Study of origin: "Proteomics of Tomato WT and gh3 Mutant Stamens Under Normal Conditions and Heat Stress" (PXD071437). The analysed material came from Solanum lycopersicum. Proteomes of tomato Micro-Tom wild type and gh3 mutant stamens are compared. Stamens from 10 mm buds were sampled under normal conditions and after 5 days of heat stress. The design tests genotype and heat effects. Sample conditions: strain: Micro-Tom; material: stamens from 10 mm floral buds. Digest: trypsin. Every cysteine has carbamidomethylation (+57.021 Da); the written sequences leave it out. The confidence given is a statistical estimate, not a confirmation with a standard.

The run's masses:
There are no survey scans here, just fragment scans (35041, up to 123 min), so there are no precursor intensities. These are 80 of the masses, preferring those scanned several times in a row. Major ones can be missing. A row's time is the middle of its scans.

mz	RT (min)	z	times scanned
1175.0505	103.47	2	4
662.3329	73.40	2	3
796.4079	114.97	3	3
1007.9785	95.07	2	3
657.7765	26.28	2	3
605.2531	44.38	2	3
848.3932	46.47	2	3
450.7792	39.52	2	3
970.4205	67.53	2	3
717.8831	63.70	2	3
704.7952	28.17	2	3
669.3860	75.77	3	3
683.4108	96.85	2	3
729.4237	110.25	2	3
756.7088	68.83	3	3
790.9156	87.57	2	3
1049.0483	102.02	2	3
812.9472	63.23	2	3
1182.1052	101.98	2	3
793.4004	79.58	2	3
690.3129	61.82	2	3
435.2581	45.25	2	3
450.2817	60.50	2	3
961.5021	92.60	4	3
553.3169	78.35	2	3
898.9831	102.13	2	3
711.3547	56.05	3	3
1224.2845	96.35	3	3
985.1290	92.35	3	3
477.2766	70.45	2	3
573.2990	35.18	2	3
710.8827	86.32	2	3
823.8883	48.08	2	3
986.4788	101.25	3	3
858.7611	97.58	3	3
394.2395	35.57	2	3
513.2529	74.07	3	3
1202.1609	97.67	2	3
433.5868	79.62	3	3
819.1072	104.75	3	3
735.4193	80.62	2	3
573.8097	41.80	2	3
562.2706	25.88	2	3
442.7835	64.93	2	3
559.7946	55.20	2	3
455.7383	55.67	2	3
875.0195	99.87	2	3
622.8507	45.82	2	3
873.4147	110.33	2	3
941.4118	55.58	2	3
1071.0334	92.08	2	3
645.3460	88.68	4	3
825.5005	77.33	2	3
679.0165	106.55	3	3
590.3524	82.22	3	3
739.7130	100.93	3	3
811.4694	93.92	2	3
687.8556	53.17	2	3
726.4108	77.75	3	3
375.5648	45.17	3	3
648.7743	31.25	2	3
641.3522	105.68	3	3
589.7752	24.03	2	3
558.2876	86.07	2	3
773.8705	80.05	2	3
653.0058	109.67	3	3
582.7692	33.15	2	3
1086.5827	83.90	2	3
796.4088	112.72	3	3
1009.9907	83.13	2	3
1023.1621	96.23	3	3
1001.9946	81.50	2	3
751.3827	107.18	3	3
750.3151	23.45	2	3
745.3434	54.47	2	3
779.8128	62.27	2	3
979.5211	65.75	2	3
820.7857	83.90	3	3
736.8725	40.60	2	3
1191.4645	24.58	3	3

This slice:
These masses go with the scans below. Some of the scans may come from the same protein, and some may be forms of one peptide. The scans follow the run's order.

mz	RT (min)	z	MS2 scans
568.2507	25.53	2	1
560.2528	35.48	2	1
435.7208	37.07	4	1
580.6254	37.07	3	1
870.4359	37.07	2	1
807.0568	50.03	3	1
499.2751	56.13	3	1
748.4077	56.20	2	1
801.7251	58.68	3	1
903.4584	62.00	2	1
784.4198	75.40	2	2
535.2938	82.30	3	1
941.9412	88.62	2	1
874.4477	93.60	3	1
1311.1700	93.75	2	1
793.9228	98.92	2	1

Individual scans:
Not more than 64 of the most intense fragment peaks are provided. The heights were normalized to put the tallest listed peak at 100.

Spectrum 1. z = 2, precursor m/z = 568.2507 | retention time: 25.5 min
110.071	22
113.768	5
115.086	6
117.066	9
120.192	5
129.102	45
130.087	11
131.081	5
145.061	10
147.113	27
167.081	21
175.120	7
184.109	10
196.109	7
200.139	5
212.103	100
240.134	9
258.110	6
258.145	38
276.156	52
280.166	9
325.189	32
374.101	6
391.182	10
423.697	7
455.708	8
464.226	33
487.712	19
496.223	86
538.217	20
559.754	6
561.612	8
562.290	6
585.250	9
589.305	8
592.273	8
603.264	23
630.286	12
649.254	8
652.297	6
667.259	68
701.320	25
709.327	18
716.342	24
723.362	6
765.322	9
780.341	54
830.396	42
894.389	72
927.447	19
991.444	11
Likeliest peptide: GSPNIEM[Oxidation]DEK
Conf.: 99%
Runners-up: none
Marked peaks: 117.066 is a2, 129.102 is y1-H2O, 130.087 is y1-NH3, 145.061 is b2, 147.113 is y1, 184.109 is int. PN-CO, 212.103 is int. PN, 258.145 is y2-H2O, 276.156 is y2, 325.189 is int. PNI, 391.182 is y3, 464.226 is y8-CH4SO(2+), 487.712 is y8-NH3(2+), 496.223 is y8(2+), 538.217 is y4, 603.264 is y5-CH4SO, 649.254 is y5-H2O, 667.259 is y5, 716.342 is y6-CH4SO, 780.341 is y6, 894.389 is y7, 927.447 is y8-CH4SO, 991.444 is y8

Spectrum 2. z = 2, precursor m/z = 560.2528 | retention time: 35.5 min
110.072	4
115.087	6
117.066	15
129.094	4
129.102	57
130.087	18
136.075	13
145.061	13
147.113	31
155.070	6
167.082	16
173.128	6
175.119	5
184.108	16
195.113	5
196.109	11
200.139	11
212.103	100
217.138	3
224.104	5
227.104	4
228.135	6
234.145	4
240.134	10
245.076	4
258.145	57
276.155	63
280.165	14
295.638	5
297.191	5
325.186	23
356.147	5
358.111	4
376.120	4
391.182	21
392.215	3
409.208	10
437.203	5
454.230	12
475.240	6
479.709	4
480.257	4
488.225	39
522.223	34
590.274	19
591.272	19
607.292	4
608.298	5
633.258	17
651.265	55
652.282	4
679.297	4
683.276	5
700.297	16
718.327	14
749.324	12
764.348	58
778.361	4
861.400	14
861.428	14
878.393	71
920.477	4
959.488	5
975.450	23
Against scan 1, this peptide measures about 16.00 Da lighter. Recurring here: scan 1's b2, y1, y2 and y3. Moved by the same mass: scan 1's y4 to 522.223, y5 to 651.265, y6 to 764.348, y7 to 878.393, y8 to 975.450.
Likeliest peptide: GSPNIEMDEK
Conf.: 99%
Runners-up: none
Marked peaks: 117.066 is a2, 129.102 is y1-H2O, 130.087 is y1-NH3, 145.061 is b2, 147.113 is y1, 184.108 is int. PN-CO, 200.139 is int. NI-CO, 212.103 is int. PN, 224.104 is b3-H2O, 228.135 is int. NI, 245.076 is int. DE, 258.145 is y2-H2O, 276.155 is y2, 325.186 is int. PNI, 376.120 is int. EMD, 391.182 is y3, 454.230 is int. PNIE, 479.709 is y8-NH3(2+), 488.225 is y8(2+), 522.223 is y4, 633.258 is y5-H2O, 651.265 is y5, 700.297 is int. PNIEMD, 764.348 is y6, 878.393 is y7, 975.450 is y8

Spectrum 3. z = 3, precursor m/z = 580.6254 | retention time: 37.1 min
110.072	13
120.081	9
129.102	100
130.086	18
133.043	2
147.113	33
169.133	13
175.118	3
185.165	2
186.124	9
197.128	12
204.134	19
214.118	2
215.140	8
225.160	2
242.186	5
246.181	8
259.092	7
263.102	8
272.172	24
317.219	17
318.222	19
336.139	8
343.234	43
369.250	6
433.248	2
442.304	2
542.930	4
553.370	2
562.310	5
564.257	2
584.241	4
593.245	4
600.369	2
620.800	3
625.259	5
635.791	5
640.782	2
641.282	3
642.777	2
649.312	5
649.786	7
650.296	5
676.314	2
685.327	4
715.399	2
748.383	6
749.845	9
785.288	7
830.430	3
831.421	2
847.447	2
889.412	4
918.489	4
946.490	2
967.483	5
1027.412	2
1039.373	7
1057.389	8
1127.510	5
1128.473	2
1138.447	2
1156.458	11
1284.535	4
Likeliest peptide: LKEEICHDDSAVPVK
Conf.: 99%
Runners-up: none
Marked peaks: 110.072 is immonium H, 129.102 is y1-H2O, 130.086 is y1-NH3, 133.043 is immonium C(cam), 147.113 is y1, 225.160 is b2-NH3, 242.186 is b2, 246.181 is y2, 343.234 is y3, 442.304 is y4, 542.930 is y14(3+), 564.257 is y10(2+), 600.369 is y6, 620.800 is y11(2+), 640.782 is b11-H2O(2+), 641.282 is b11-NH3(2+), 649.786 is b11(2+), 676.314 is y12-H2O(2+), 685.327 is y12(2+), 715.399 is y7, 749.845 is y13(2+), 830.430 is y8, 967.483 is y9, 1127.510 is y10

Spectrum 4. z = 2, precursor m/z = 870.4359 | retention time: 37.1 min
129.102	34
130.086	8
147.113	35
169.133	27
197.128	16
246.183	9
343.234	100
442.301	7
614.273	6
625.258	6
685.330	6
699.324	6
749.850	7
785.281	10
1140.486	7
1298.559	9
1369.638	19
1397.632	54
Same neutral mass as scan 3, in a different charge state and at about the same time. The peaks in common include that scan's y1, y2, y3, y4, y12(2+) and y13(2+).
Likeliest peptide: LKEEICHDDSAVPVK
Conf.: 99%
Runners-up: none
Marked peaks: 129.102 is y1-H2O, 130.086 is y1-NH3, 147.113 is y1, 169.133 is int. VP-CO, 197.128 is int. VP, 246.183 is y2, 343.234 is y3, 442.301 is y4, 614.273 is b10(2+), 685.330 is y12(2+), 699.324 is b12(2+), 749.850 is y13(2+), 1140.486 is b9, 1298.559 is b11, 1369.638 is y12, 1397.632 is b12

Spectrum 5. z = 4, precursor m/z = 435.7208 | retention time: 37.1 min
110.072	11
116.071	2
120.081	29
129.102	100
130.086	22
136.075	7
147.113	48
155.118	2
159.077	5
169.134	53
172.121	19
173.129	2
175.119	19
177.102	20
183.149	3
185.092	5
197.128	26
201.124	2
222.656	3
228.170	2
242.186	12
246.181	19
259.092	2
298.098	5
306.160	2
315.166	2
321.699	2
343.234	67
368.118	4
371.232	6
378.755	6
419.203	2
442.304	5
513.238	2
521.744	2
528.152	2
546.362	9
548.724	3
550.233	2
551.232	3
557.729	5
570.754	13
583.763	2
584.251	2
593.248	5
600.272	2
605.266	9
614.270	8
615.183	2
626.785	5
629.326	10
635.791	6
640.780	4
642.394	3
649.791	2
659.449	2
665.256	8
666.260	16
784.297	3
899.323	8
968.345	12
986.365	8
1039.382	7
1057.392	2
The same neutral mass as scan 3, in a different charge state and at about the same time. Recurring here: scan 3's b2, b11(2+), y1, y2, y3 and y4.
Likeliest peptide: LKEEICHDDSAVPVK
Conf.: 99%
Runners-up: none
Marked peaks: 110.072 is immonium H, 129.102 is y1-H2O, 130.086 is y1-NH3, 147.113 is y1, 172.121 is y3(2+), 228.170 is y2-H2O, 242.186 is b2, 246.181 is y2, 343.234 is y3, 368.118 is int. HDD, 371.232 is b3, 442.304 is y4, 513.238 is b8(2+), 528.152 is int. CHDD, 570.754 is b9(2+), 605.266 is b10-H2O(2+), 614.270 is b10(2+), 640.780 is b11-H2O(2+), 649.791 is b11(2+)

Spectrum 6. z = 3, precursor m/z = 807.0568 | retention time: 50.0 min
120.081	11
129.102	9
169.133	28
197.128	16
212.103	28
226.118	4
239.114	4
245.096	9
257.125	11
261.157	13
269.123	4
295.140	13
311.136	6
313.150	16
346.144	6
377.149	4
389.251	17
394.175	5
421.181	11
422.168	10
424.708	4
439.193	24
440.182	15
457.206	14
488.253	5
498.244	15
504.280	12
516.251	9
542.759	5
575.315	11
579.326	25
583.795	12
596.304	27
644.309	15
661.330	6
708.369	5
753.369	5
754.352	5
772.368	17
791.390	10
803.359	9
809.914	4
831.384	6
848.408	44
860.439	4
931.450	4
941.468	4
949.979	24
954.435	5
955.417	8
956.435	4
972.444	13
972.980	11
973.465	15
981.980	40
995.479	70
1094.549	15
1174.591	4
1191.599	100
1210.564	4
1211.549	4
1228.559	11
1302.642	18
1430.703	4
Likeliest peptide: SGPNTPM[Oxidation]TGIQQPVFGSEADKNK
Conf.: 99%
Runners-up: none
Marked peaks: 120.081 is immonium F, 129.102 is y1-H2O, 169.133 is int. PV-CO, 197.128 is int. PV, 212.103 is int. PN, 226.118 is int. QP, 245.096 is int. PM[Oxidation], 257.125 is int. QQ, 261.157 is y2, 269.123 is int. GPN, 295.140 is int. PNT-H2O, 313.150 is int. PNT, 346.144 is int. TPM[Oxidation], 389.251 is y3, 424.708 is y8(2+), 439.193 is b5-H2O, 440.182 is b5-NH3, 457.206 is b5, 488.253 is int. PVFGS, 498.244 is y9(2+), 504.280 is y4, 516.251 is int. PM[Oxidation]TGI, 575.315 is y5, 596.304 is y11(2+), 644.309 is int. PM[Oxidation]TGIQ, 791.390 is y7, 831.384 is y8-NH3, 848.408 is y8, 949.979 is y18-CH4SO(2+), 954.435 is b10-H2O, 955.417 is b10-NH3, 972.444 is b10, 972.980 is y18-H2O(2+), 973.465 is y18-NH3(2+), 981.980 is y18(2+), 995.479 is y9, 1094.549 is y10, 1191.599 is y11, 1210.564 is b12-H2O, 1211.549 is b12-NH3, 1228.559 is b12, 1302.642 is y12-NH3, 1430.703 is y13-NH3

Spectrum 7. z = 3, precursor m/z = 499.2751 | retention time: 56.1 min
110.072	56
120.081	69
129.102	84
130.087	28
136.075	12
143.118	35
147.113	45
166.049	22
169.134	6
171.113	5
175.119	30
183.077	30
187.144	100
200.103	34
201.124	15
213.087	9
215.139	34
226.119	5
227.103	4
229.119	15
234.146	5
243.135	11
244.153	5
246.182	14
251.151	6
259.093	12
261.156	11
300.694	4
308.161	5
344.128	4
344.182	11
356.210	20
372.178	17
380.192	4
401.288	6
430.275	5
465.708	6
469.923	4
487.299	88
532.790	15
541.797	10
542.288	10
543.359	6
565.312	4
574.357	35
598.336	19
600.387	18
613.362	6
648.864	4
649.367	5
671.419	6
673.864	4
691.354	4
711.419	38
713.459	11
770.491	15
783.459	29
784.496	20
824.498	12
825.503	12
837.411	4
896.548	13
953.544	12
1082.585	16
Likeliest peptide: AQTLEELHSLQVK
Conf.: 99%
Runners-up: none
Marked peaks: 110.072 is immonium H, 129.102 is y1-H2O, 130.087 is y1-NH3, 147.113 is y1, 183.077 is b2-NH3, 200.103 is b2, 246.182 is y2, 344.182 is int. TLE, 356.210 is y6(2+), 372.178 is int. LEE, 380.192 is int. ELH, 532.790 is y9-H2O(2+), 541.797 is y9(2+), 574.357 is y5, 598.336 is y10(2+), 648.864 is y11(2+), 649.367 is y11(2+) M+1, 711.419 is y6, 824.498 is y7, 825.503 is y7 M+1, 953.544 is y8, 1082.585 is y9

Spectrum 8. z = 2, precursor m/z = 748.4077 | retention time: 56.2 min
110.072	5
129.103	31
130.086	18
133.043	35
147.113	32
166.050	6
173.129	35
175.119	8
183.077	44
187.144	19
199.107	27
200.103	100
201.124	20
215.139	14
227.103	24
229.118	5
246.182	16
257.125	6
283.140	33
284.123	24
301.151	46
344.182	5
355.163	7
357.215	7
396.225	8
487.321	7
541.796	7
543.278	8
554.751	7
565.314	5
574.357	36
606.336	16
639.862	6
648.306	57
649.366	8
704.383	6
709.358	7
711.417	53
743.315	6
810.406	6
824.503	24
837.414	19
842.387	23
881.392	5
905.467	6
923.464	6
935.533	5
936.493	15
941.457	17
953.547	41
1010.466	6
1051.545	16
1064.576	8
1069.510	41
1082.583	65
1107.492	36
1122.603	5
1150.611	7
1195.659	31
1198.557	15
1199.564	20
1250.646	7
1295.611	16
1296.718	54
Same neutral mass as scan 7, in a different charge state and at about the same time. The peaks in common include scan 7's y1, y2, y5, y6, y7, y8, y9 and y9(2+).
Likeliest peptide: AQTLEELHSLQVK
Conf.: 99%
Runners-up: none
Marked peaks: 110.072 is immonium H, 129.103 is y1-H2O, 130.086 is y1-NH3, 147.113 is y1, 173.129 is int. SL-CO, 183.077 is b2-NH3, 187.144 is int. TL-CO, 200.103 is b2, 201.124 is int. SL, 215.139 is int. TL, 246.182 is y2, 283.140 is b3-H2O, 284.123 is b3-NH3, 301.151 is b3, 344.182 is int. TLE, 357.215 is y3-NH3, 396.225 is b4-H2O, 487.321 is y4, 541.796 is y9(2+), 543.278 is b5, 574.357 is y5, 639.862 is y11-H2O(2+), 704.383 is y12-NH3(2+), 711.417 is y6, 824.503 is y7, 935.533 is y8-H2O, 953.547 is y8, 1064.576 is y9-H2O, 1082.583 is y9, 1195.659 is y10, 1250.646 is b11, 1296.718 is y11

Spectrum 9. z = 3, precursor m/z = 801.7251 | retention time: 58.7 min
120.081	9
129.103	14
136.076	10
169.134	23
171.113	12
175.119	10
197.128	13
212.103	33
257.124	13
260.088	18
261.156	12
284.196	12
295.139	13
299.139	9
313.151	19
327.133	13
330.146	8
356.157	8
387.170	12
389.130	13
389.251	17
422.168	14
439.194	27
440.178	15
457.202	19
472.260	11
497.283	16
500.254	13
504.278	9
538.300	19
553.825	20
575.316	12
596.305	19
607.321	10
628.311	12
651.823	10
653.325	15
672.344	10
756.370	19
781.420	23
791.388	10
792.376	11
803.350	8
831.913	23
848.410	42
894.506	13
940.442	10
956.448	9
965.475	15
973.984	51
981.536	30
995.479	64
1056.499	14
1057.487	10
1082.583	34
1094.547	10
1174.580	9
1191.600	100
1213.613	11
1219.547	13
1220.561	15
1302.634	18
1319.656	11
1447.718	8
Compared with scan 6, this peptide measures about 16.00 Da lighter. Shared peaks include scan 6's y4, y5, y7, y8, y9, y10, y11 and y11(2+). Moved by the same mass, divided by the ion's charge: that scan's b10 to 956.448, y18(2+) to 973.984.
Likeliest peptide: SGPNTPMTGIQQPVFGSEADKNK
Conf.: 99%
Runners-up: none
Marked peaks: 120.081 is immonium F, 129.103 is y1-H2O, 169.134 is int. PV-CO, 171.113 is int. GI, 197.128 is int. PV, 212.103 is int. PN, 257.124 is int. QQ, 261.156 is y2, 295.139 is int. PNT-H2O, 313.151 is int. PNT, 330.146 is int. TPM, 356.157 is b4, 387.170 is int. PMTG, 389.251 is y3, 439.194 is b5-H2O, 440.178 is b5-NH3, 457.202 is b5, 500.254 is int. PMTGI, 504.278 is y4, 575.316 is y5, 596.305 is y11(2+), 628.311 is int. PMTGIQ, 651.823 is y12-NH3(2+), 791.388 is y7, 848.410 is y8, 956.448 is b10, 965.475 is y18-NH3(2+), 973.984 is y18(2+), 995.479 is y9, 1094.547 is y10, 1174.580 is y11-NH3, 1191.600 is y11, 1302.634 is y12-NH3, 1319.656 is y12, 1447.718 is y13
Apparently also in the isolation window: SGDEMTSLKDYVTR (2+, m/z 801.38): 175.119 is y1, 260.088 is b3, 389.130 is b4, 538.300 is y4, 653.325 is y5, 781.420 is y6, 894.506 is y7, 981.536 is y8, 1082.583 is y9

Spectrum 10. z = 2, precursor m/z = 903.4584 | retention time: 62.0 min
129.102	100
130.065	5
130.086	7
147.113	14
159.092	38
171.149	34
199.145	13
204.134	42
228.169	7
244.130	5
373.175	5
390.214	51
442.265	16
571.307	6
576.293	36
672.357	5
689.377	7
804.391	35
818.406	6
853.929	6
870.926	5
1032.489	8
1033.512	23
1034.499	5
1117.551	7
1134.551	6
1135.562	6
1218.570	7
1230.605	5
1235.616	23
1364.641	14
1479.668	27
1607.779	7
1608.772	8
Likeliest peptide: VVKDETTSQELWWGK
Conf.: 99%
Runners-up: none
Marked peaks: 129.102 is y1-H2O, 130.086 is y1-NH3, 147.113 is y1, 159.092 is immonium W, 171.149 is a2, 199.145 is b2, 204.134 is y2, 228.169 is int. VK, 244.130 is int. KD, 373.175 is int. KDE, 390.214 is y3, 442.265 is b4, 571.307 is b5, 576.293 is y4, 672.357 is b6, 689.377 is y5, 804.391 is y13(2+), 818.406 is y6, 853.929 is y14(2+), 1033.512 is y8, 1117.551 is b10, 1134.551 is y9, 1135.562 is y9 M+1, 1218.570 is y10-NH3, 1230.605 is b11, 1235.616 is y10, 1364.641 is y11, 1479.668 is y12, 1607.779 is y13, 1608.772 is y13 M+1

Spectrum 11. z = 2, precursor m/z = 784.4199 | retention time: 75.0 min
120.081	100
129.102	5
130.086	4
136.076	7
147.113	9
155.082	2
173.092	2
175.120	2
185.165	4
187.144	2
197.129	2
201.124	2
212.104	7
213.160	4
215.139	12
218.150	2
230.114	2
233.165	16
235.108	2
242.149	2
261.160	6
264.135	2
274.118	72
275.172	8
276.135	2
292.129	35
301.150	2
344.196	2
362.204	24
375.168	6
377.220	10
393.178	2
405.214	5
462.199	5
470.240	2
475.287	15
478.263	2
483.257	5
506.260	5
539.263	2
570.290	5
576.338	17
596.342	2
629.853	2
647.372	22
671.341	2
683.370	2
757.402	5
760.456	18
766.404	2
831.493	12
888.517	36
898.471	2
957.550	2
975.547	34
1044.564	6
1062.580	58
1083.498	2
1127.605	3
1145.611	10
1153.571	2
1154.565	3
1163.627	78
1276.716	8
Likeliest peptide: GSFITSSGALATLSGAK
Conf.: 99%
Runners-up: none
Marked peaks: 120.081 is immonium F, 129.102 is y1-H2O, 130.086 is y1-NH3, 147.113 is y1, 155.082 is int. AT-H2O, 173.092 is int. AT, 187.144 is int. IT-CO, 197.129 is int. IT-H2O, 201.124 is y2-NH3, 215.139 is int. IT, 218.150 is y2, 233.165 is int. FI-CO, 235.108 is int. SF, 242.149 is int. GAL, 261.160 is int. FI, 264.135 is a3, 274.118 is b3-H2O, 275.172 is y3, 292.129 is b3, 344.196 is y4-H2O, 362.204 is y4, 377.220 is a4, 405.214 is b4, 475.287 is y5, 478.263 is a5, 506.260 is b5, 576.338 is y6, 629.853 is y14-H2O(2+), 647.372 is y7, 760.456 is y8, 831.493 is y9, 888.517 is y10, 975.547 is y11, 1044.564 is y12-H2O, 1062.580 is y12, 1145.611 is y13-H2O, 1163.627 is y13, 1276.716 is y14

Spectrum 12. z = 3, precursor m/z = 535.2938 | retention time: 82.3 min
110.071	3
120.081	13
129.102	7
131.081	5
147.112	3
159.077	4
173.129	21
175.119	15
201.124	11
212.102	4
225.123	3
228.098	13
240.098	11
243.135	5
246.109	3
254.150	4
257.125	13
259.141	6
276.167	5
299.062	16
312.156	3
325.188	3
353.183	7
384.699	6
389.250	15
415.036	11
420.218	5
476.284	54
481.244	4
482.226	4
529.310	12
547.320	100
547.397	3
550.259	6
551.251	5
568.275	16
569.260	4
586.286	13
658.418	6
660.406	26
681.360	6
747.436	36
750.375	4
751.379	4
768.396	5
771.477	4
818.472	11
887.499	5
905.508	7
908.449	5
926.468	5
Likeliest peptide: QQLESISASLASLTR
Conf.: 99%
Runners-up: none
Marked peaks: 131.081 is int. SA-CO, 159.077 is int. SA, 173.129 is int. SI-CO, 175.119 is y1, 201.124 is int. SI, 225.123 is int. LE-H2O, 228.098 is int. SAS-H2O, 240.098 is b2-NH3, 243.135 is int. LE, 246.109 is int. SAS, 257.125 is b2, 259.141 is y2-NH3, 276.167 is y2, 353.183 is b3-NH3, 389.250 is y3, 476.284 is y4, 481.244 is b4-H2O, 482.226 is b4-NH3, 529.310 is y5-H2O, 547.320 is y5, 568.275 is b5-H2O, 569.260 is b5-NH3, 586.286 is b5, 660.406 is y6, 681.360 is b6-H2O, 747.436 is y7, 768.396 is b7-H2O, 818.472 is y8, 887.499 is y9-H2O, 905.508 is y9, 926.468 is b9-H2O

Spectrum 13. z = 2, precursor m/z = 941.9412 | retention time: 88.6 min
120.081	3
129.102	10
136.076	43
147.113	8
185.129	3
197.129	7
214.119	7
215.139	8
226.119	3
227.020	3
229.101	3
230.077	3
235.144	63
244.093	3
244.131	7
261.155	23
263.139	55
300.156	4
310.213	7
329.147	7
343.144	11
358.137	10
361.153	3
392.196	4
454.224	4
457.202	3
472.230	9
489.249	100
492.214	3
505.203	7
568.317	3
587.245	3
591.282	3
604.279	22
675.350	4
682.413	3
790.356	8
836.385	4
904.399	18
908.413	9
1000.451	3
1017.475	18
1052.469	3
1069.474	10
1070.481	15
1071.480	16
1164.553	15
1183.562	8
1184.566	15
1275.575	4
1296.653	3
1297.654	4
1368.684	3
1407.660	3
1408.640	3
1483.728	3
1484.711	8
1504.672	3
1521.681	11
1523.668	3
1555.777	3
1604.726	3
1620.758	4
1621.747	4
Likeliest peptide: VYVNDQFLNWDPMNK
Conf.: 99%
Runners-up: none
Marked peaks: 120.081 is immonium F, 129.102 is y1-H2O, 136.076 is immonium Y, 147.113 is y1, 214.119 is int. VN, 229.101 is int. PM, 230.077 is int. ND, 235.144 is a2, 244.093 is int. DQ, 244.131 is y2-NH3, 261.155 is y2, 263.139 is b2, 329.147 is int. VND, 343.144 is int. PMN, 358.137 is int. NDQ, 392.196 is y3, 457.202 is int. VNDQ, 489.249 is y4, 505.203 is int. NDQF, 587.245 is y5-NH3, 591.282 is b5, 604.279 is y5, 790.356 is y6, 904.399 is y7, 1000.451 is y8-NH3, 1017.475 is y8, 1164.553 is y9, 1275.575 is y10-NH3, 1521.681 is y12, 1604.726 is b13-H2O, 1620.758 is y13

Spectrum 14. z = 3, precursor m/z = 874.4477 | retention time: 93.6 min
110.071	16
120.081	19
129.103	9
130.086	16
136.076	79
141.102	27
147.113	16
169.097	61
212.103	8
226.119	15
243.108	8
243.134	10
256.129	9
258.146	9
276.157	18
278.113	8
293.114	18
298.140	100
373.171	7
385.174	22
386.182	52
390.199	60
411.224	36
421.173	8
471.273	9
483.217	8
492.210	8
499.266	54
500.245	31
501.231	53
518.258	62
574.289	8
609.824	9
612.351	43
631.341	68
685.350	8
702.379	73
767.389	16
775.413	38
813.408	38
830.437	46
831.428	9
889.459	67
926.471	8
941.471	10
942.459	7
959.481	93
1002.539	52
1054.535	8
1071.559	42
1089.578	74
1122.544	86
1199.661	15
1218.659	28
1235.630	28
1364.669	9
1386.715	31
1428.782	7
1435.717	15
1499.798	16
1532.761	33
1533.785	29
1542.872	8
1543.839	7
Likeliest peptide: FTHILYNLSPAELYEQAIQNEK
Conf.: 99%
Runners-up: none
Marked peaks: 110.071 is immonium H, 120.081 is immonium F, 129.103 is y1-H2O, 130.086 is y1-NH3, 136.076 is immonium Y, 141.102 is int. PA-CO, 147.113 is y1, 169.097 is int. PA, 243.108 is int. QN, 243.134 is int. EL, 256.129 is int. SPA, 258.146 is y2-H2O, 276.157 is y2, 278.113 is int. YN, 293.114 is int. YE, 298.140 is int. PAE, 373.171 is y3-NH3, 385.174 is int. SPAE, 386.182 is b3, 390.199 is y3, 411.224 is int. PAEL, 421.173 is int. YEQ, 471.273 is a4, 492.210 is int. YEQA, 499.266 is b4, 500.245 is y4-H2O, 501.231 is y4-NH3, 518.258 is y4, 574.289 is int. PAELY, 612.351 is b5, 631.341 is y5, 685.350 is y6-NH3, 702.379 is y6, 775.413 is b6, 813.408 is y7-NH3, 830.437 is y7, 889.459 is b7, 941.471 is y8-H2O, 942.459 is y8-NH3, 959.481 is y8, 1002.539 is b8, 1071.559 is b9-H2O, 1089.578 is b9, 1122.544 is y9, 1235.630 is y10, 1364.669 is y11, 1386.715 is b12, 1435.717 is y12, 1499.798 is b13, 1532.761 is y13

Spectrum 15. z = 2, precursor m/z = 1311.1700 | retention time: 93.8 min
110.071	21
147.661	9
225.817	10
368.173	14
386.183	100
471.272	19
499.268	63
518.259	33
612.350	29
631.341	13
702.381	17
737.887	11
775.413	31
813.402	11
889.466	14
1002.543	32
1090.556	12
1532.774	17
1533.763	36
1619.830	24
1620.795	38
Same neutral mass as scan 14, in a different charge state and at about the same time. Shared peaks include that scan's b5, b6, b7, b8, y4, y5, y6 and y13.
Likeliest peptide: FTHILYNLSPAELYEQAIQNEK
Conf.: 90%
Runners-up: none
Marked peaks: 110.071 is immonium H, 368.173 is b3-H2O, 386.183 is b3, 471.272 is a4, 499.268 is b4, 518.259 is y4, 612.350 is b5, 631.341 is y5, 702.381 is y6, 775.413 is b6, 813.402 is y7-NH3, 889.466 is b7, 1002.543 is b8, 1532.774 is y13

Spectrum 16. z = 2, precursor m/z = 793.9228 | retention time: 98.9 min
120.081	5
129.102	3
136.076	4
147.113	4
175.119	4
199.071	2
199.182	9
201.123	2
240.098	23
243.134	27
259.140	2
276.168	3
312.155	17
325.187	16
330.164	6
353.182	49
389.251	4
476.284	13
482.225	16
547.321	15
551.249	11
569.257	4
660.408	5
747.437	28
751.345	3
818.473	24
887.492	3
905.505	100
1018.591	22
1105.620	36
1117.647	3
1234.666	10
Relative to scan 12, this peptide measures about 17.03 Da lighter. Recurring here: that scan's y2, y3, y4, y5, y6, y7, y8 and y9. Moved by the same mass: scan 12's b2 to 240.098, b5 to 569.257.
Likeliest peptide: [Gln->pyro-Glu]-QQLESISASLASLTR
Conf.: 99%
Runners-up: none
Marked peaks: 175.119 is y1, 201.123 is int. SI, 240.098 is b2, 243.134 is int. LE, 259.140 is y2-NH3, 276.168 is y2, 312.155 is int. LES-H2O, 325.187 is a3, 330.164 is int. LES, 353.182 is b3, 389.251 is y3, 476.284 is y4, 482.225 is b4, 547.321 is y5, 551.249 is b5-H2O, 569.257 is b5, 660.408 is y6, 747.437 is y7, 818.473 is y8, 887.492 is y9-H2O, 905.505 is y9, 1018.591 is y10, 1105.620 is y11, 1234.666 is y12

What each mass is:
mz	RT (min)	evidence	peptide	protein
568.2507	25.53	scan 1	GSPNIEM[Oxidation]DEK	phosphoenolpyruvate carboxykinase (ATP) (A0A3Q7JCG7)
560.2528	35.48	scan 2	GSPNIEMDEK	phosphoenolpyruvate carboxykinase (ATP) (A0A3Q7JCG7)
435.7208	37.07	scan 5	LKEEICHDDSAVPVK	phosphoenolpyruvate carboxykinase (ATP) (A0A3Q7JCG7)
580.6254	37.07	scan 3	LKEEICHDDSAVPVK	phosphoenolpyruvate carboxykinase (ATP) (A0A3Q7JCG7)
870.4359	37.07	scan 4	LKEEICHDDSAVPVK	phosphoenolpyruvate carboxykinase (ATP) (A0A3Q7JCG7)
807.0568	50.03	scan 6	SGPNTPM[Oxidation]TGIQQPVFGSEADKNK	phosphoenolpyruvate carboxykinase (ATP) (A0A3Q7JCG7)
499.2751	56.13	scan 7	AQTLEELHSLQVK	phosphoenolpyruvate carboxykinase (ATP) (A0A3Q7JCG7)
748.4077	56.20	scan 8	AQTLEELHSLQVK	phosphoenolpyruvate carboxykinase (ATP) (A0A3Q7JCG7)
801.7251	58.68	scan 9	SGPNTPMTGIQQPVFGSEADKNK	phosphoenolpyruvate carboxykinase (ATP) (A0A3Q7JCG7)
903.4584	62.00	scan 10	VVKDETTSQELWWGK	phosphoenolpyruvate carboxykinase (ATP) (A0A3Q7JCG7)
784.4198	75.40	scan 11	GSFITSSGALATLSGAK	phosphoenolpyruvate carboxykinase (ATP) (A0A3Q7JCG7)
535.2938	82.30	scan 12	QQLESISASLASLTR	phosphoenolpyruvate carboxykinase (ATP) (A0A3Q7JCG7)
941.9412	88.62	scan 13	VYVNDQFLNWDPMNK	phosphoenolpyruvate carboxykinase (ATP) (A0A3Q7JCG7)
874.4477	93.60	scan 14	FTHILYNLSPAELYEQAIQNEK	phosphoenolpyruvate carboxykinase (ATP) (A0A3Q7JCG7)
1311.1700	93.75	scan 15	FTHILYNLSPAELYEQAIQNEK	phosphoenolpyruvate carboxykinase (ATP) (A0A3Q7JCG7)
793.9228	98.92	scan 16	[Gln->pyro-Glu]-QQLESISASLASLTR	phosphoenolpyruvate carboxykinase (ATP) (A0A3Q7JCG7)

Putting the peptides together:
- Scans 1, 2, 3, 4, 5, 6, 7, 8, 9, 10, 11, 12, 13, 14, 15 and 16: 9 peptides of phosphoenolpyruvate carboxykinase (ATP) (A0A3Q7JCG7). These scans cover residues 21-48, 50-87, 134-172, 182-206 and 216-230 of its 648 residues.